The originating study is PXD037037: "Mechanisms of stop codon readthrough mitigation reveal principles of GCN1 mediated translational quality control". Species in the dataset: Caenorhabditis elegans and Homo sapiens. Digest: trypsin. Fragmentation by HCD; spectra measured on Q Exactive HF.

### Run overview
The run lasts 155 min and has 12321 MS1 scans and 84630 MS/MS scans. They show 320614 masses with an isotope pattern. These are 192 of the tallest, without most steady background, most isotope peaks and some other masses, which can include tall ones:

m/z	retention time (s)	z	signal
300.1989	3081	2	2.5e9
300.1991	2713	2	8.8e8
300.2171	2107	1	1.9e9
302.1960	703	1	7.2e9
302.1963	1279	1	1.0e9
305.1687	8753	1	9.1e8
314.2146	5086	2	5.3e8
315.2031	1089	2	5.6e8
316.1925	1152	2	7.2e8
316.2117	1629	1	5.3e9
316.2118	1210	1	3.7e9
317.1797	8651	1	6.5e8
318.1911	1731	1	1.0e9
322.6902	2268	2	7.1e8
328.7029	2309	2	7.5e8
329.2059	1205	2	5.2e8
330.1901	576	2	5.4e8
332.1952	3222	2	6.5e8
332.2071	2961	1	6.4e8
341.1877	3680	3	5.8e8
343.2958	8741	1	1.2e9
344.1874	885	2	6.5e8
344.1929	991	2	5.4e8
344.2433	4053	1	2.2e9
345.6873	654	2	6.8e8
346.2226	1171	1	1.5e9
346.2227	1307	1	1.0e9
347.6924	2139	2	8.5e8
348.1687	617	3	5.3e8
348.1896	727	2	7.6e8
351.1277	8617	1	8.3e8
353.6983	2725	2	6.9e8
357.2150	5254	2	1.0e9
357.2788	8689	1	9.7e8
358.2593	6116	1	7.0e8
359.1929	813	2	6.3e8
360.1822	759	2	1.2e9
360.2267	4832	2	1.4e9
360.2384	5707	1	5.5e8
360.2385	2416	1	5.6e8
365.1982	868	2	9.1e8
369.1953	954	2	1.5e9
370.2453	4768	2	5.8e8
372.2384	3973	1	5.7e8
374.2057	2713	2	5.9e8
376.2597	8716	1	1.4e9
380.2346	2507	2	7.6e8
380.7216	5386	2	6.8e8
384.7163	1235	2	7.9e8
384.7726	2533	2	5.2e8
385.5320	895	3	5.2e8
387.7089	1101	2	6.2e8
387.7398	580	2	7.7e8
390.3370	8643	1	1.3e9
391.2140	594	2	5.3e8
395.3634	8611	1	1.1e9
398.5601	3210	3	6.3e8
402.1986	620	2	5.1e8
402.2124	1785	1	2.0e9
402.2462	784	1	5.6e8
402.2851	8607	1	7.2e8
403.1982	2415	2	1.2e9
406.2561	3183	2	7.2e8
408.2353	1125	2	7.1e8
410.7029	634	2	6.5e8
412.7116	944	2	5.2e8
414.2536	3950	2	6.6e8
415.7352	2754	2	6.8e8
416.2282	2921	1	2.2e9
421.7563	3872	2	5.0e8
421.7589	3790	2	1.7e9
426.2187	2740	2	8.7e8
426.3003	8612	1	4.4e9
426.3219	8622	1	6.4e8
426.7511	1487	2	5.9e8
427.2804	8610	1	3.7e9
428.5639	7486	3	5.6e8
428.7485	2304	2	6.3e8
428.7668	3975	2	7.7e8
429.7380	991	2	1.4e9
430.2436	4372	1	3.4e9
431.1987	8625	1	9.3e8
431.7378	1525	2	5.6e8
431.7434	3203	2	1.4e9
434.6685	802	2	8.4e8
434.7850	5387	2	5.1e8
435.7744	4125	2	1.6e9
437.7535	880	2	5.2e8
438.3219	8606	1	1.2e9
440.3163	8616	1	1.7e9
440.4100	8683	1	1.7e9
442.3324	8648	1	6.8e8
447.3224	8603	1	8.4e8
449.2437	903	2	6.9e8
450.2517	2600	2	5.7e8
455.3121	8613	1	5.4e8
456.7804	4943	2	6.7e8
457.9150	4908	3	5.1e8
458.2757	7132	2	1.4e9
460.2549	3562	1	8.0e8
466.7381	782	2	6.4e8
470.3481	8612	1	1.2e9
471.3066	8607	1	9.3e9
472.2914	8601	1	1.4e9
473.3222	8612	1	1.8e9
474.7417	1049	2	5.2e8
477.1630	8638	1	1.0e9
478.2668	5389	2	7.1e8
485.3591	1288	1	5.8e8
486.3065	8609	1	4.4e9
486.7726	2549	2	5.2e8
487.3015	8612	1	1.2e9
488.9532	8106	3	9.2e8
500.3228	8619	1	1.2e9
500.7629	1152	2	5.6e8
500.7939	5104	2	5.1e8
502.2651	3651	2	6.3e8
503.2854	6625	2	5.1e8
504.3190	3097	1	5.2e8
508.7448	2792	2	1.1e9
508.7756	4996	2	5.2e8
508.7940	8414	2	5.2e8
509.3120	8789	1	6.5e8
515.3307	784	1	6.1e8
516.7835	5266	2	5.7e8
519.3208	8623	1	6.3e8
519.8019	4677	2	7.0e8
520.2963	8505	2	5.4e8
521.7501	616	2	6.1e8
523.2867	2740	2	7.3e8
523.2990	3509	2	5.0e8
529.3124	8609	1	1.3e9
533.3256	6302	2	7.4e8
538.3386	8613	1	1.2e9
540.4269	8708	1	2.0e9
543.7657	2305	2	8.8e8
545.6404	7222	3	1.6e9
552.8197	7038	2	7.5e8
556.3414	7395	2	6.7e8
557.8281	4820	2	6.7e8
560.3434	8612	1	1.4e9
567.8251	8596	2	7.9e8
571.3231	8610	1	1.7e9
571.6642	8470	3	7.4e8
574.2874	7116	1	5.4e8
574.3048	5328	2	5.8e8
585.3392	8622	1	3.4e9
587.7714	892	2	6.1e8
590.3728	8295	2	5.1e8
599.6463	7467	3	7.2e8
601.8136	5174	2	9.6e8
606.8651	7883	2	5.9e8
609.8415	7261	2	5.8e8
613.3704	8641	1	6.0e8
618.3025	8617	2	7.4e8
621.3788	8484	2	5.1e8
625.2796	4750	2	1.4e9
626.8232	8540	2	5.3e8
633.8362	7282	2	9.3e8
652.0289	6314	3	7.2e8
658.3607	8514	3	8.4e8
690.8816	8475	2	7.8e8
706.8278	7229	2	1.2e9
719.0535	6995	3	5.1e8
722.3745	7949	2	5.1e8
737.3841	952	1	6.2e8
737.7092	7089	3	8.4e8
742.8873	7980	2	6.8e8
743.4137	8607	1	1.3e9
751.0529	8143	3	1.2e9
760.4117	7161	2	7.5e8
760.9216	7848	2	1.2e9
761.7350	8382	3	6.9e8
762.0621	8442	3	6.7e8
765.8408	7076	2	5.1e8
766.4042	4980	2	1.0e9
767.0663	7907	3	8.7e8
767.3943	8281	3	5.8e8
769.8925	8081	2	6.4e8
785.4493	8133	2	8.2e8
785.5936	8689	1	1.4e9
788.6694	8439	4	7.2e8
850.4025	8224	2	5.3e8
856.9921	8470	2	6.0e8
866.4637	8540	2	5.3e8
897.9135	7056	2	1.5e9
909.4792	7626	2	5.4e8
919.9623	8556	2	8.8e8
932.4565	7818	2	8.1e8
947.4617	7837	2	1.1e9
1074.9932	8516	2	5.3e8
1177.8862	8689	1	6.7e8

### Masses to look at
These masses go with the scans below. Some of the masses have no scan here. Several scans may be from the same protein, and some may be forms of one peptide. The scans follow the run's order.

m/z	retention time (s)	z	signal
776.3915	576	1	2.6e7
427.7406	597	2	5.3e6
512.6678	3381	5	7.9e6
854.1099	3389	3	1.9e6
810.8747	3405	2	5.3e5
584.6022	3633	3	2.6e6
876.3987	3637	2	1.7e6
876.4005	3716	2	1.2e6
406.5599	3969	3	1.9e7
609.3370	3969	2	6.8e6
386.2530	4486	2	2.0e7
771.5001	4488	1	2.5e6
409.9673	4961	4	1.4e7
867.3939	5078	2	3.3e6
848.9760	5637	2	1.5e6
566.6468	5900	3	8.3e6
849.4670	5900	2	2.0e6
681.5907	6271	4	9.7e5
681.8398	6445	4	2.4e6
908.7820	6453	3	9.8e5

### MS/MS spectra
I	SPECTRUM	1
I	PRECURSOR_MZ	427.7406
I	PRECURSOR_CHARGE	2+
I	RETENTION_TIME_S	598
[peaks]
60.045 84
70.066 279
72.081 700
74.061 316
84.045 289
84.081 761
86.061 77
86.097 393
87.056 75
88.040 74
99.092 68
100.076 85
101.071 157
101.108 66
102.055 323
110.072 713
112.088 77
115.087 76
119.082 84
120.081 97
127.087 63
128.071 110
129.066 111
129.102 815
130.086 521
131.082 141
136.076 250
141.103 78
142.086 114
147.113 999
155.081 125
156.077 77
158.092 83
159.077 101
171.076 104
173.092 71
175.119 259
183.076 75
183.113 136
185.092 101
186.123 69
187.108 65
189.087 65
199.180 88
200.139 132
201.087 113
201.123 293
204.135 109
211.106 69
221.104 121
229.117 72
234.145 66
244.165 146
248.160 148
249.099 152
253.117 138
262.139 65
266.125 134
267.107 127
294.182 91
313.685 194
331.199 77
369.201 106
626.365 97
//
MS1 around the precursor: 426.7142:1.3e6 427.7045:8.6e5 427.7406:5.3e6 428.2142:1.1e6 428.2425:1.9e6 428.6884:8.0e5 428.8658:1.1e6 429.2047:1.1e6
Possible peptides:
- VEHQLTK (confidence 80%)
From: EIF3k (CELE_T16G1.9, Q9U367), if the peptide is right
Explained peaks: Imm-V 72.081, Imm-T 74.061, Imm-E-H2O 84.045, Imm-K-NH3 84.081, Imm-L/I 86.097, Imm-Q 101.071, Imm-K 101.108, Imm-E 102.055, Imm-H 110.072, y1-H2O+ 129.102, y1-NH3+ 130.086, y1+ 147.113, a2+ 201.123, b2-H2O+ 211.106, b2+ 229.117, y2+ 248.160, y5++ 313.685, y6-H2O++ 369.201, y5+ 626.365

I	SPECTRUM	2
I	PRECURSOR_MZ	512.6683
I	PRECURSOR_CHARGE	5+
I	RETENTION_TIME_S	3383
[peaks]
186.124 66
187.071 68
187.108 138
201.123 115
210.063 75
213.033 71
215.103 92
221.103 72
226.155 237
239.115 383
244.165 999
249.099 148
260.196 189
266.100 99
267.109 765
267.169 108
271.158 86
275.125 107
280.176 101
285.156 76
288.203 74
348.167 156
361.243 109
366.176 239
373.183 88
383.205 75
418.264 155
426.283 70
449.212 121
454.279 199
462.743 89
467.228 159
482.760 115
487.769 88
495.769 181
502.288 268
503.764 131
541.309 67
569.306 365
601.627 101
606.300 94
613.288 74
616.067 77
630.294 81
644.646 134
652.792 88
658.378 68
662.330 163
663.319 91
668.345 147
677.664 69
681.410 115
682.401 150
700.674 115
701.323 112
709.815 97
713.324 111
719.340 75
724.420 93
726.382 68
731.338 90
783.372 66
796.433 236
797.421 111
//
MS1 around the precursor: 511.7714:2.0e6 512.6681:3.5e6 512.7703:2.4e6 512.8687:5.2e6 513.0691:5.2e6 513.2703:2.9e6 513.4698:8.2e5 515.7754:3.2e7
Possible peptides:
- VDTRPVINVETHHHHEEVSVPK (confidence 90%)
From: Na(+)/H(+) exchange regulatory cofactor-like protein nrfl-1 (nrfl-1, G5EDM4)
Explained peaks: a2+ 187.108, b2+ 215.103, y2-H2O+ 226.155, y2+ 244.165, b5++ 285.156, internal-DTR 373.183, internal-TRPV 454.279, y8++ 462.743, internal-VETH 467.228, a5+ 541.309, b5+ 569.306, y6+ 658.378, b17+++ 677.664, y13++ 783.372

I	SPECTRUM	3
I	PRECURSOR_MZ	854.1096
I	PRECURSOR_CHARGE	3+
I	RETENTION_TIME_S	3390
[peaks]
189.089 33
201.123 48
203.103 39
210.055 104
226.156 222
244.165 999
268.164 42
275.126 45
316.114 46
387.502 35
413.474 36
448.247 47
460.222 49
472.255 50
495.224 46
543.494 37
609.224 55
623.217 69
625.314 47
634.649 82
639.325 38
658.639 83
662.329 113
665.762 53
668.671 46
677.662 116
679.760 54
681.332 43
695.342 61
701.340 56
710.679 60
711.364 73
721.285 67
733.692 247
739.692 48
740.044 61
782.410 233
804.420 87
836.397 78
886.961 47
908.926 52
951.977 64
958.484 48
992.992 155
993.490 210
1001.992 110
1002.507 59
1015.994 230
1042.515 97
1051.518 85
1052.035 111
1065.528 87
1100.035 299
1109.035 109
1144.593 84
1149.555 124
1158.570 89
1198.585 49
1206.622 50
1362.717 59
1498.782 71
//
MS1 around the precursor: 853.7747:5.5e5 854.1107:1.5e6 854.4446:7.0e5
Possible peptides:
- VDTRPVINVETHHHHEEVSVPK isolated at M+1 (confidence 85%)
From: Na(+)/H(+) exchange regulatory cofactor-like protein nrfl-1 (nrfl-1, G5EDM4)
Explained peaks: y2-H2O+ 226.156, y2+ 244.165, b8++ 448.247, b4+ 472.255, internal-HEEV 495.224, y20+++ 782.410, b15++ 886.961, b17++ 1015.994, b18++ 1065.528, b19-H2O++ 1100.035, b19++ 1109.035, b20-H2O++ 1149.555, b20++ 1158.570, y10+ 1198.585, b13+ 1498.782

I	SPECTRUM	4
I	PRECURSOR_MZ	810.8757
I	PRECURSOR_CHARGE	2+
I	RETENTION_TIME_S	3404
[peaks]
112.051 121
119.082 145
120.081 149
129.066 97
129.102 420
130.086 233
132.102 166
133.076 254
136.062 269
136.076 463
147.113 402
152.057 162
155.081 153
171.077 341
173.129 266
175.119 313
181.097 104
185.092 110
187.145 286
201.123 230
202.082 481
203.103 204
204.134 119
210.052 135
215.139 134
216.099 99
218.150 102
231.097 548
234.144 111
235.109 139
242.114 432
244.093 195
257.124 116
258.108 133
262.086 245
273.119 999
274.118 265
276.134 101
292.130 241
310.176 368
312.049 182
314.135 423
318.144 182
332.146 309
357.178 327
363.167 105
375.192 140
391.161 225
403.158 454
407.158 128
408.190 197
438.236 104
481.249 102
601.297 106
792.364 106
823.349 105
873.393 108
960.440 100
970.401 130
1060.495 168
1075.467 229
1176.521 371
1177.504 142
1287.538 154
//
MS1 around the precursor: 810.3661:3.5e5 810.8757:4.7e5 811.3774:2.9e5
Possible peptides:
- TETITN(deam)SNSAYQYK (confidence 95%)
From: Na(+)/H(+) exchange regulatory cofactor-like protein nrfl-1 (nrfl-1, G5EDM4)
Explained peaks: y1-H2O+ 129.102, y1-NH3+ 130.086, Imm-Y 136.076, y1+ 147.113, a2+ 203.103, b2+ 231.097, internal-NSA 273.119, y2+ 310.176, b3-H2O+ 314.135, b3+ 332.146, internal-AYQ 363.167, y3+ 438.236, y4+ 601.297, y8+ 960.440, y9+ 1075.467, y10+ 1176.521

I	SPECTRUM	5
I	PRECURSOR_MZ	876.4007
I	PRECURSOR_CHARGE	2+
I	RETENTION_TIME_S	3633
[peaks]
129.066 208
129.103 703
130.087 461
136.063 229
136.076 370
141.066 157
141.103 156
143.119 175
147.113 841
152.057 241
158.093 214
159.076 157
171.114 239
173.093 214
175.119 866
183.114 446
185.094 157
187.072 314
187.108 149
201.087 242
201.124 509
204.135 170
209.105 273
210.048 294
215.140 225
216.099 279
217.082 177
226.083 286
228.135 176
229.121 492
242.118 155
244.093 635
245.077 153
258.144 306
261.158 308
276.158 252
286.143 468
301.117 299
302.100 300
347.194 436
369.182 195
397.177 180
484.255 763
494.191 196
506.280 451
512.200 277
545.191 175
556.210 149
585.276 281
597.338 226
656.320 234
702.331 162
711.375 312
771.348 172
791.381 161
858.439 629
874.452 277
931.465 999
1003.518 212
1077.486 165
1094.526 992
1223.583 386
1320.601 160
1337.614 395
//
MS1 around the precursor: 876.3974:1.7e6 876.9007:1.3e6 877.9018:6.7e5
Possible peptides:
- LN(deam)GENEYGYNLHAEK (confidence 95%)
From: Na(+)/H(+) exchange regulatory cofactor-like protein nrfl-1 (nrfl-1, G5EDM4)
Explained peaks: y1-H2O+ 129.103, y1-NH3+ 130.087, Imm-Y 136.076, y1+ 147.113, internal-GE-CO 159.076, internal-AE-CO 173.093, internal-GE 187.072, internal-AE 201.087, a2+ 201.124, internal-HA 209.105, internal-EN-CO 216.099, internal-EN-H2O 226.083, internal-NL 228.135, b2+ 229.121, internal-EN 244.093, a3+ 258.144, y2+ 276.158, b3+ 286.143, internal-GEN 301.117, internal-N(deam)GE 302.100, y3+ 347.194, b4-H2O+ 397.177, y4+ 484.255, b5-NH3+ 512.200, y5+ 597.338, y6+ 711.375, y7+ 874.452, y8+ 931.465, y9-NH3+ 1077.486, y9+ 1094.526, y10+ 1223.583, y11-NH3+ 1320.601, y11+ 1337.614

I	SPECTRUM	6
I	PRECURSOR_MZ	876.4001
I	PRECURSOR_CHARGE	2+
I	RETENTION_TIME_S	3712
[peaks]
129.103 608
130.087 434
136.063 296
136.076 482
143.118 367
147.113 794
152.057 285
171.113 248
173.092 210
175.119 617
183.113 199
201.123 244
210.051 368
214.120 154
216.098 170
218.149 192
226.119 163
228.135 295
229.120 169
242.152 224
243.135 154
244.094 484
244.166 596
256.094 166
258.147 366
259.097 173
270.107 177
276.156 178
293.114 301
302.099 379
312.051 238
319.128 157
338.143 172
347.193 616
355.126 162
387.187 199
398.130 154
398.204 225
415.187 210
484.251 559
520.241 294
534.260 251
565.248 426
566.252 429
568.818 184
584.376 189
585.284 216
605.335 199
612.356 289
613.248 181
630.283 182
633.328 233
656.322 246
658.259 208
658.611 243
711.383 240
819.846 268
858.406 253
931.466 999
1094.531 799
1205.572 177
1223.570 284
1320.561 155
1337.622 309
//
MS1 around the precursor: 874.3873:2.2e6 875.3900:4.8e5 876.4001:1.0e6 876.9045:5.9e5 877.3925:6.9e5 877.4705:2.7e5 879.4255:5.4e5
Same precursor as scan 5. Shared peaks include scan 5's y2+, y3+, y4+, y6+, y8+, y9+, y10+ and y11+.
Possible peptides:
- LN(deam)GENEYGYNLHAEK (confidence 95%)
From: Na(+)/H(+) exchange regulatory cofactor-like protein nrfl-1 (nrfl-1, G5EDM4)
Explained peaks: y1-H2O+ 129.103, y1-NH3+ 130.087, Imm-Y 136.076, y1+ 147.113, a2+ 201.123, b2+ 229.120, a3+ 258.147, y2+ 276.156, internal-N(deam)GE 302.099, internal-HAE 338.143, y3+ 347.193, a4+ 387.187, b4+ 415.187, y4+ 484.251, b6+ 658.259, y6+ 711.383, y14++ 819.846, y8+ 931.466, y9+ 1094.531, y10-H2O+ 1205.572, y10+ 1223.570, y11+ 1337.622

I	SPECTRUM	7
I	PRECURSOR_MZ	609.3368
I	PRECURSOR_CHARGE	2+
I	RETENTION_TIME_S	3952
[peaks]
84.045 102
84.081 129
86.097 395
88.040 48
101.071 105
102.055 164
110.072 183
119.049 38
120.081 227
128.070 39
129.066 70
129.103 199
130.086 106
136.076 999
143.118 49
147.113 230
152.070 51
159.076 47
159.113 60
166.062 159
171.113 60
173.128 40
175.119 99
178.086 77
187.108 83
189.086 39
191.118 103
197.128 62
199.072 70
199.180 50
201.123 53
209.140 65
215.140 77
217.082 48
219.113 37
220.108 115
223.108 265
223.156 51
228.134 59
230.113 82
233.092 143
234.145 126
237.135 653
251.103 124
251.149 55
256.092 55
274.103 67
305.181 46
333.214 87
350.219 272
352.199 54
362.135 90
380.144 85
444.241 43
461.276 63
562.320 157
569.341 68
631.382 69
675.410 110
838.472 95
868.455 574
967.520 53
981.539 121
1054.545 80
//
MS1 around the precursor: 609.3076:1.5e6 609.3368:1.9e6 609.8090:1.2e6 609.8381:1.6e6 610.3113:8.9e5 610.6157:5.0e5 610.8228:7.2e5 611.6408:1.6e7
Possible peptides:
- VHIPSDVTPPR (confidence 90%)
From: Na(+)/H(+) exchange regulatory cofactor-like protein nrfl-1 (nrfl-1, G5EDM4)
Explained peaks: Imm-L/I 86.097, Imm-D 88.040, Imm-H 110.072, y1+ 175.119, a2+ 209.140, b2+ 237.135, b3+ 350.219, y3-NH3+ 352.199, y5+ 569.341, y8+ 868.455, y9+ 981.539
Probable co-eluting peptide: YSEYLTQVSK, 2+, precursor 609.31. Ions: y1+ 147.113, y2+ 234.145, b2+ 251.103, y3+ 333.214, b3+ 380.144, y4+ 461.276, y5+ 562.320, y6+ 675.410, y7+ 838.472, y9+ 1054.545

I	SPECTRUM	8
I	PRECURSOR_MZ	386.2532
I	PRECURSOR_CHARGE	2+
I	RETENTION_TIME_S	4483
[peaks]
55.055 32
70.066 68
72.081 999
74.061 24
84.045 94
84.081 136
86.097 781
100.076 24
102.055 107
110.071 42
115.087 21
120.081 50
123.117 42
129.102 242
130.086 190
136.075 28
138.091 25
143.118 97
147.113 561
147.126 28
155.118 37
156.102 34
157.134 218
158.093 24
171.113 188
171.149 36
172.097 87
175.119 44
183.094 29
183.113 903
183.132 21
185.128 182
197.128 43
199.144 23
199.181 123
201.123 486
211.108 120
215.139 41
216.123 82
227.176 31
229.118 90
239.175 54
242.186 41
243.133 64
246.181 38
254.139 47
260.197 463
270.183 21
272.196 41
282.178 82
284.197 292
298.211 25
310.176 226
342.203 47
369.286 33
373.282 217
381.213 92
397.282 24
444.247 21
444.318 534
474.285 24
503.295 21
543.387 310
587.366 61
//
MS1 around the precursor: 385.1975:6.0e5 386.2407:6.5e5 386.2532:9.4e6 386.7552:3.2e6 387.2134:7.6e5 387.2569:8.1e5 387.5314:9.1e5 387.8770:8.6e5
Possible peptides:
- EVVALIK (confidence 85%)
From: Na(+)/H(+) exchange regulatory cofactor-like protein nrfl-1 (nrfl-1, G5EDM4)
Explained peaks: Imm-V 72.081, Imm-E-H2O 84.045, Imm-K-NH3 84.081, Imm-L/I 86.097, a1+ 102.055, y1-H2O+ 129.102, y1-NH3+ 130.086, internal-VA-CO 143.118, y1+ 147.113, internal-AL-CO 157.134, internal-VA 171.113, internal-VV-CO 171.149, internal-AL 185.128, internal-VV 199.144, internal-LI-CO 199.181, a2+ 201.123, b2-H2O+ 211.108, internal-LI 227.176, b2+ 229.118, y2-H2O+ 242.186, y2+ 260.197, internal-VVA 270.183, y5++ 272.196, internal-VAL 284.197, internal-ALI 298.211, b3-H2O+ 310.176, y3+ 373.282, b4-H2O+ 381.213, internal-VALI 397.282, y4+ 444.318, y5+ 543.387

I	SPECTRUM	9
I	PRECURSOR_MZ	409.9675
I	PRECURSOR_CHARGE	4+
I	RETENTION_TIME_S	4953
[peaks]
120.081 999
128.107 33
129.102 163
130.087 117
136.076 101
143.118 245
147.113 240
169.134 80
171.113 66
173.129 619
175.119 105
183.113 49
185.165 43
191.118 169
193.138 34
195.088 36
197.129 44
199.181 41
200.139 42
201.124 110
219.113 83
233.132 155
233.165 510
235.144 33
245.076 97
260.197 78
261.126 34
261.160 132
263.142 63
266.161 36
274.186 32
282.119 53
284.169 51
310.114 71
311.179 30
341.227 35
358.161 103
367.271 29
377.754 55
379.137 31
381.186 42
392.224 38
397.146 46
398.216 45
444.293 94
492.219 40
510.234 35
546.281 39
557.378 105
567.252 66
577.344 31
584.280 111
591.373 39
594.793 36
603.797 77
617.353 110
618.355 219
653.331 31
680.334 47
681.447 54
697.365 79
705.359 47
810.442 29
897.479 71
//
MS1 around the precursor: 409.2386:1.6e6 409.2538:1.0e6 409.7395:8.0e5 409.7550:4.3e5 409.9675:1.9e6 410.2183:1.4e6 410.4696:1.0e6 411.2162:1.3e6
Possible peptides:
- IFAVN(deam)GHSIIGENHK (confidence 98%)
From: Na(+)/H(+) exchange regulatory cofactor-like protein nrfl-1 (nrfl-1, G5EDM4)
Explained peaks: Imm-F 120.081, y1-H2O+ 129.102, y1-NH3+ 130.087, internal-AV-CO 143.118, y1+ 147.113, internal-AV 171.113, internal-SI-CO 173.129, internal-SI-H2O 183.113, internal-FA-CO 191.118, internal-GH 195.088, internal-SI 201.124, internal-FA 219.113, a2+ 233.165, b2+ 261.160, y2-H2O+ 266.161, internal-GHS 282.119, y2+ 284.169, internal-N(deam)GH 310.114, y3-NH3+ 381.186, internal-N(deam)GHS 397.146, y3+ 398.216, y4-NH3+ 510.234, y10++ 546.281, y5-NH3+ 567.252, y5+ 584.280, y11-H2O++ 594.793, y11++ 603.797, y12++ 653.331, y6-NH3+ 680.334, y6+ 697.365, y7+ 810.442, y8+ 897.479

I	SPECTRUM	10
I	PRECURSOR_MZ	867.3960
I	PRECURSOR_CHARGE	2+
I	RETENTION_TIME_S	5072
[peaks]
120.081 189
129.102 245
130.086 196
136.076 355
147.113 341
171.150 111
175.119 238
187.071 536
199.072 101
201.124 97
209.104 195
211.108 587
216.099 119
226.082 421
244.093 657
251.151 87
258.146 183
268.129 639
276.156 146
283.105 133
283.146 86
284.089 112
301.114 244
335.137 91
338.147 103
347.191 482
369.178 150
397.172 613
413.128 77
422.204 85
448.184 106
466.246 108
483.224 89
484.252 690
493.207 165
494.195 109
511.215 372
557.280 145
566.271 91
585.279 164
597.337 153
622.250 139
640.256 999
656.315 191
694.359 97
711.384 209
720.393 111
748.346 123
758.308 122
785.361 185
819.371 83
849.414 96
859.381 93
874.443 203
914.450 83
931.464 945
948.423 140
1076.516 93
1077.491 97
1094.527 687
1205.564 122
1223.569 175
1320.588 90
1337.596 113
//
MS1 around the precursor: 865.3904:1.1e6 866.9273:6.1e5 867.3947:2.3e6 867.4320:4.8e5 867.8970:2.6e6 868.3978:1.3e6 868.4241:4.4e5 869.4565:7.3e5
Against scan 6, the neutral mass is about 18.01 Da lighter. Shared peaks include scan 6's y1+, y2+, y3+, y4+, y6+, y8+, y9+ and y10+. Shifted by that mass: that scan's b2+ to 211.108, b4+ to 397.172, b6+ to 640.256.
Possible peptides:
- LN(-nh3)GENEYGYNLHAEK (confidence 70%)
From: Na(+)/H(+) exchange regulatory cofactor-like protein nrfl-1 (nrfl-1, G5EDM4), if the peptide is right
Explained peaks: y1-H2O+ 129.102, y1-NH3+ 130.086, Imm-Y 136.076, y1+ 147.113, internal-GE 187.071, internal-HA 209.104, b2+ 211.108, internal-EN-CO 216.099, internal-EN-H2O 226.082, internal-EN 244.093, internal-LH 251.151, y2-H2O+ 258.146, b3+ 268.129, y2+ 276.156, internal-GEN-H2O 283.105, internal-N(-nh3)GE 284.089, internal-GEN 301.114, internal-GYN 335.137, internal-HAE 338.147, y3+ 347.191, a4+ 369.178, b4+ 397.172, y4-H2O+ 466.246, a5+ 483.224, y4+ 484.252, b5-H2O+ 493.207, b5+ 511.215, y5+ 597.337, b6-H2O+ 622.250, b6+ 640.256, y6-NH3+ 694.359, y6+ 711.384, y7+ 874.443, y8+ 931.464, y9-H2O+ 1076.516, y9-NH3+ 1077.491, y9+ 1094.527, y10-H2O+ 1205.564, y10+ 1223.569, y11-NH3+ 1320.588

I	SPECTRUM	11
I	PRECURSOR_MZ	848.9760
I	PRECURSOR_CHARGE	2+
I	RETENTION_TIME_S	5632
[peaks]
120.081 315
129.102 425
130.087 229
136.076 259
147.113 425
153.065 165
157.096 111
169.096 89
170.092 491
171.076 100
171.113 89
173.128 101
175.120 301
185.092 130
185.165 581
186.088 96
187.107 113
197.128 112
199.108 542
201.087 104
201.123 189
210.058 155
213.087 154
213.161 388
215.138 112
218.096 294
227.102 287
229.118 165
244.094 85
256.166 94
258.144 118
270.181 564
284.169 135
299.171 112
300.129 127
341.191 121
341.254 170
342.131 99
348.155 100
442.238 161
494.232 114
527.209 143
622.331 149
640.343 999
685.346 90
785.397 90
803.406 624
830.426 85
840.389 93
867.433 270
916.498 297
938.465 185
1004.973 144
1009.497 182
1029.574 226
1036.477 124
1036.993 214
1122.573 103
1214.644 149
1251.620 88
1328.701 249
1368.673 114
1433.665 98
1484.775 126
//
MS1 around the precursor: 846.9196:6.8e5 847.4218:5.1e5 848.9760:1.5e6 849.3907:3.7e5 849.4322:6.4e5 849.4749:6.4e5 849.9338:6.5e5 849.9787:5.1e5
Possible peptides:
- IVGVNGQLIYPTTGHK (confidence 99%)
From: Na(+)/H(+) exchange regulatory cofactor-like protein nrfl-1 (nrfl-1, G5EDM4)
Explained peaks: y1-H2O+ 129.102, y1-NH3+ 130.087, Imm-Y 136.076, y1+ 147.113, internal-VG 157.096, internal-PT-CO 171.113, a2+ 185.165, internal-GQ 186.088, internal-PT 199.108, b2+ 213.161, internal-VGV 256.166, b3+ 270.181, y2+ 284.169, internal-GQL 299.171, internal-NGQ 300.129, y3+ 341.191, y4+ 442.238, internal-PTTGH 494.232, y6-H2O+ 622.331, y6+ 640.343, y7-H2O+ 785.397, y7+ 803.406, y8+ 916.498, y9+ 1029.574, y11+ 1214.644, y12+ 1328.701, y14+ 1484.775

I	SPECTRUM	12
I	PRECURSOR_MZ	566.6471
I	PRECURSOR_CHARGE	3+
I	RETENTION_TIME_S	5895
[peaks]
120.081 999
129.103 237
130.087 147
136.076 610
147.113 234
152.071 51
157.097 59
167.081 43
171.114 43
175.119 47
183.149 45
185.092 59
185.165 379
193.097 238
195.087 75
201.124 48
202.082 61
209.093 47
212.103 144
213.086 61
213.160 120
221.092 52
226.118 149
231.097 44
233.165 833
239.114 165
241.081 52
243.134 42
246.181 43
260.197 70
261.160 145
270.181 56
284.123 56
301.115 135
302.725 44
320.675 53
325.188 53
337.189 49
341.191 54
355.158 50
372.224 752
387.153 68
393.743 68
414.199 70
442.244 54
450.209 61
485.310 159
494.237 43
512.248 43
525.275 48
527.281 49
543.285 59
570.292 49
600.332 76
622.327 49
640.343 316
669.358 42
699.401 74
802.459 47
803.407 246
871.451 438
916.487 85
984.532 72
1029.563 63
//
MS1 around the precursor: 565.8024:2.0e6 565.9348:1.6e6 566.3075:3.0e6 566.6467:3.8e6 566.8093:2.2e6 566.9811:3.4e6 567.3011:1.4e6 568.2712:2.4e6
Compared with scan 11, this peptide measures about 0.98 Da heavier. The peaks in common include scan 11's b3+, y1+, y3+, y4+, y6+, y7+, y8+ and y9+.
Possible peptides:
- IVGVN(deam)GQLIYPTTGHK (confidence 85%)
From: Na(+)/H(+) exchange regulatory cofactor-like protein nrfl-1 (nrfl-1, G5EDM4)
Explained peaks: y1-H2O+ 129.103, y1-NH3+ 130.087, Imm-Y 136.076, y1+ 147.113, a2+ 185.165, b2+ 213.160, b3+ 270.181, internal-N(deam)GQ 301.115, y6++ 320.675, y3+ 341.191, internal-N(deam)GQL 414.199, y4+ 442.244, internal-PTTGH 494.237, y5-H2O+ 525.275, y5+ 543.285, y6-H2O+ 622.327, y6+ 640.343, b7+ 669.358, y7+ 803.407, y8+ 916.487, y9+ 1029.563

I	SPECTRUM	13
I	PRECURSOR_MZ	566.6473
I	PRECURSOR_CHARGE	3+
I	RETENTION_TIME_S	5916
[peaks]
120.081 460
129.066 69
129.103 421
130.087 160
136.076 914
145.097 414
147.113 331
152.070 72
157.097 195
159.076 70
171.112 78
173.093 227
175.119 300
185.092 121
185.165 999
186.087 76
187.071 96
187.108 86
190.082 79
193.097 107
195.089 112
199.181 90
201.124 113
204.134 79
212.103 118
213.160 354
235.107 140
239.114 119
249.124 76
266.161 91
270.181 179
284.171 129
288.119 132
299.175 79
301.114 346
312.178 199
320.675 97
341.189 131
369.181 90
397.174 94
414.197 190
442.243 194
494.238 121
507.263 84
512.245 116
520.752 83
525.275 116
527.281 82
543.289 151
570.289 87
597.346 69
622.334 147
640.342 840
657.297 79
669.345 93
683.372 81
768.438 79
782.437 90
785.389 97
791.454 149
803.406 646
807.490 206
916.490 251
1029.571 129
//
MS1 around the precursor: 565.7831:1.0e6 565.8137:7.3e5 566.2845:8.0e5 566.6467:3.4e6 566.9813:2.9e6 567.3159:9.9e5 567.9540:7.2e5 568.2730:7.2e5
Same precursor as scan 12 and at about the same time. The peaks in common include scan 12's y3+, y4+, y5+, y6+, y6++, y7+, y8+ and y9+.
Possible peptides:
- IVGVN(deam)GQLIYPTTGHK (confidence 95%)
From: Na(+)/H(+) exchange regulatory cofactor-like protein nrfl-1 (nrfl-1, G5EDM4)
Explained peaks: y1-H2O+ 129.103, y1-NH3+ 130.087, Imm-Y 136.076, y1+ 147.113, internal-VG 157.097, internal-TG 159.076, a2+ 185.165, internal-GQ 186.087, internal-GH 195.089, b2+ 213.160, y2-H2O+ 266.161, b3+ 270.181, y2+ 284.171, internal-N(deam)GQ 301.114, y6++ 320.675, y3+ 341.189, internal-N(deam)GQL 414.197, y4+ 442.243, internal-PTTGH 494.238, y5-H2O+ 525.275, y5+ 543.289, y6-H2O+ 622.334, y6+ 640.342, b8+ 782.437, y7-H2O+ 785.389, y7+ 803.406, y8+ 916.490, y9+ 1029.571

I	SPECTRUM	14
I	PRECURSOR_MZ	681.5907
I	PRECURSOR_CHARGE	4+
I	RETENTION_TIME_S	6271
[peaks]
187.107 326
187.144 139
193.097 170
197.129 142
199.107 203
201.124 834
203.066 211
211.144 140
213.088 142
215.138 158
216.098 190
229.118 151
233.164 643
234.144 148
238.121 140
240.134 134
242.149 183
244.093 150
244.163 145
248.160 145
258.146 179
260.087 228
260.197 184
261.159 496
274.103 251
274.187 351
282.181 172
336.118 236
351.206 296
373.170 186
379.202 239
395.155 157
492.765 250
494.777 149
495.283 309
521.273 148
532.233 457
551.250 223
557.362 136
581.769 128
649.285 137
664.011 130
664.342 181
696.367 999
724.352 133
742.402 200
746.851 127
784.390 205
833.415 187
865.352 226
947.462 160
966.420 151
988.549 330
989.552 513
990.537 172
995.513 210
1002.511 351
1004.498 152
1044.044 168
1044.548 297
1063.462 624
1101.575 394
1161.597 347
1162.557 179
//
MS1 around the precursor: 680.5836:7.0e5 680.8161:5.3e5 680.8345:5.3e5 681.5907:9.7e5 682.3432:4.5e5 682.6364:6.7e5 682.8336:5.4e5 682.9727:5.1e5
Possible peptides:
- SN(deam)GYDVPPLNPHSIQVNEEREISK (confidence 60%)
From: Na(+)/H(+) exchange regulatory cofactor-like protein nrfl-1 (nrfl-1, G5EDM4), if the peptide is right
Explained peaks: b2+ 203.066, y2+ 234.144, b3+ 260.087, y17+++ 664.011, y11-NH3++ 664.342, y18+++ 696.367, b14++ 746.851, y17++ 995.513, y8+ 1004.498, y18++ 1044.044, y18++ isotope 1044.548

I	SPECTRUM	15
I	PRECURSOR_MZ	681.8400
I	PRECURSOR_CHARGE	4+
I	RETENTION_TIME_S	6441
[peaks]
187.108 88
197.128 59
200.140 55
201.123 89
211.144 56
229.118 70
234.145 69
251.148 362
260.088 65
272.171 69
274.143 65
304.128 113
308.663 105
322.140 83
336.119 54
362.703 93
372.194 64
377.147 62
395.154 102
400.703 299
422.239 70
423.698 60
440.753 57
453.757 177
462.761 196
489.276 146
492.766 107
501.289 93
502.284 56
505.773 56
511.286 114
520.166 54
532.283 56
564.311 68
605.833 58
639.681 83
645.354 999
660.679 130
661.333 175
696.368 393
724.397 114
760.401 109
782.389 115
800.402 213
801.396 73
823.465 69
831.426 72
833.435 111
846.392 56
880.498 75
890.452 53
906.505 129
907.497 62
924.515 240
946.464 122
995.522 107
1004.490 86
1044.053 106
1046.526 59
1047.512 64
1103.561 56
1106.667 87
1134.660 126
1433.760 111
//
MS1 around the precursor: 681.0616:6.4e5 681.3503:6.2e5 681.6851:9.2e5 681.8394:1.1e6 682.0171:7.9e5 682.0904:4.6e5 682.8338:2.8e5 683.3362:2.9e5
Possible peptides:
- SN(deam)GYDVPPLNPHSIQVNEEREISK isolated at M+1 (confidence 75%)
From: Na(+)/H(+) exchange regulatory cofactor-like protein nrfl-1 (nrfl-1, G5EDM4), if the peptide is right
Explained peaks: y2+ 234.145, b3+ 260.088, b5-H2O+ 520.166, y18+++ 696.368, y14++ 833.435, y7+ 890.452, y17++ 995.522, y8+ 1004.490, y18++ 1044.053, y9+ 1103.561

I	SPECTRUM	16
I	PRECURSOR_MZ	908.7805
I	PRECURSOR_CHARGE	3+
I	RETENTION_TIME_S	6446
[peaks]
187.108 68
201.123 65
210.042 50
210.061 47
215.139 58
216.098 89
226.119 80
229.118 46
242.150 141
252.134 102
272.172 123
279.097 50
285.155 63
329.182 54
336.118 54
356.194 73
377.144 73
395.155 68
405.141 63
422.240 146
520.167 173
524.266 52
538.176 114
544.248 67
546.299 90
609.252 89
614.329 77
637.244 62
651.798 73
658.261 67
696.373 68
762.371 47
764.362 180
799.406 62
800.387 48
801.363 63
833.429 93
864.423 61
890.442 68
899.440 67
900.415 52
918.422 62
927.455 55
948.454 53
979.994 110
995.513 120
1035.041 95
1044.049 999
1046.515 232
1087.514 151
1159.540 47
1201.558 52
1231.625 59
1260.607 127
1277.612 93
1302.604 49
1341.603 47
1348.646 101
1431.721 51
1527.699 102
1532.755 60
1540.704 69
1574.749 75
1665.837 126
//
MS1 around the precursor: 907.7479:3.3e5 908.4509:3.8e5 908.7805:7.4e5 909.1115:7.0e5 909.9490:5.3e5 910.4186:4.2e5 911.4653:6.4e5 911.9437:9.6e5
Possible peptides:
- SN(deam)GYDVPPLNPHSIQVNEEREISK isolated at M+1 (confidence 80%)
From: Na(+)/H(+) exchange regulatory cofactor-like protein nrfl-1 (nrfl-1, G5EDM4), if the peptide is right
Explained peaks: internal-SIQ 329.182, internal-N(deam)GY 336.118, b4-H2O+ 405.141, internal-PPLN 422.240, b5-H2O+ 520.167, b5+ 538.176, a6+ 609.252, b6+ 637.244, y14++ 833.429, y7+ 890.442, y17++ 995.513, y18-H2O++ 1035.041, y18++ 1044.049, y10+ 1231.625, y12+ 1431.721, y14+ 1665.837

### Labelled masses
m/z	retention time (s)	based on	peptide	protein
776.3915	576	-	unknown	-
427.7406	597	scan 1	VEHQLTK (uncertain)	EIF3k (Q9U367), if the peptide is right
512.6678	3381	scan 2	VDTRPVINVETHHHHEEVSVPK	nrfl-1
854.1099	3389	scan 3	VDTRPVINVETHHHHEEVSVPK isolated at M+1	nrfl-1
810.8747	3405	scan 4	TETITN(deam)SNSAYQYK	nrfl-1
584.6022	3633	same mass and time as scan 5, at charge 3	LN(deam)GENEYGYNLHAEK	nrfl-1
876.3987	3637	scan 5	LN(deam)GENEYGYNLHAEK	nrfl-1
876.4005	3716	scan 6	LN(deam)GENEYGYNLHAEK	nrfl-1
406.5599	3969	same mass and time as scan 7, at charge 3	VHIPSDVTPPR	nrfl-1
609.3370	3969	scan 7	VHIPSDVTPPR	nrfl-1
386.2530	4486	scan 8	EVVALIK	nrfl-1
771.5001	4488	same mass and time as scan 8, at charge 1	EVVALIK	nrfl-1
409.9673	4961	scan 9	IFAVN(deam)GHSIIGENHK	nrfl-1
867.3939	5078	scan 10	LN(-nh3)GENEYGYNLHAEK (uncertain)	nrfl-1, if the peptide is right
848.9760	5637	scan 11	IVGVNGQLIYPTTGHK	nrfl-1
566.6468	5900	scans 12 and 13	IVGVN(deam)GQLIYPTTGHK	nrfl-1
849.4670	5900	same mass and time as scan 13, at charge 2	IVGVN(deam)GQLIYPTTGHK	nrfl-1
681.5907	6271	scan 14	SN(deam)GYDVPPLNPHSIQVNEEREISK (uncertain)	nrfl-1, if the peptide is right
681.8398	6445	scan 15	SN(deam)GYDVPPLNPHSIQVNEEREISK isolated at M+1 (uncertain)	nrfl-1, if the peptide is right
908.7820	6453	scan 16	SN(deam)GYDVPPLNPHSIQVNEEREISK isolated at M+1 (uncertain)	nrfl-1, if the peptide is right

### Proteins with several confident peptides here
- Scans 2, 3, 4, 5, 6, 7, 8, 9, 11, 12 and 13: 7 peptides of Na(+)/H(+) exchange regulatory cofactor-like protein nrfl-1 (nrfl-1, G5EDM4). These scans cover residues 2-12, 19-33, 59-73, 189-211, 245-266 and 297-310 of its 467 residues. Scans 10, 14, 15 and 16 may belong here too.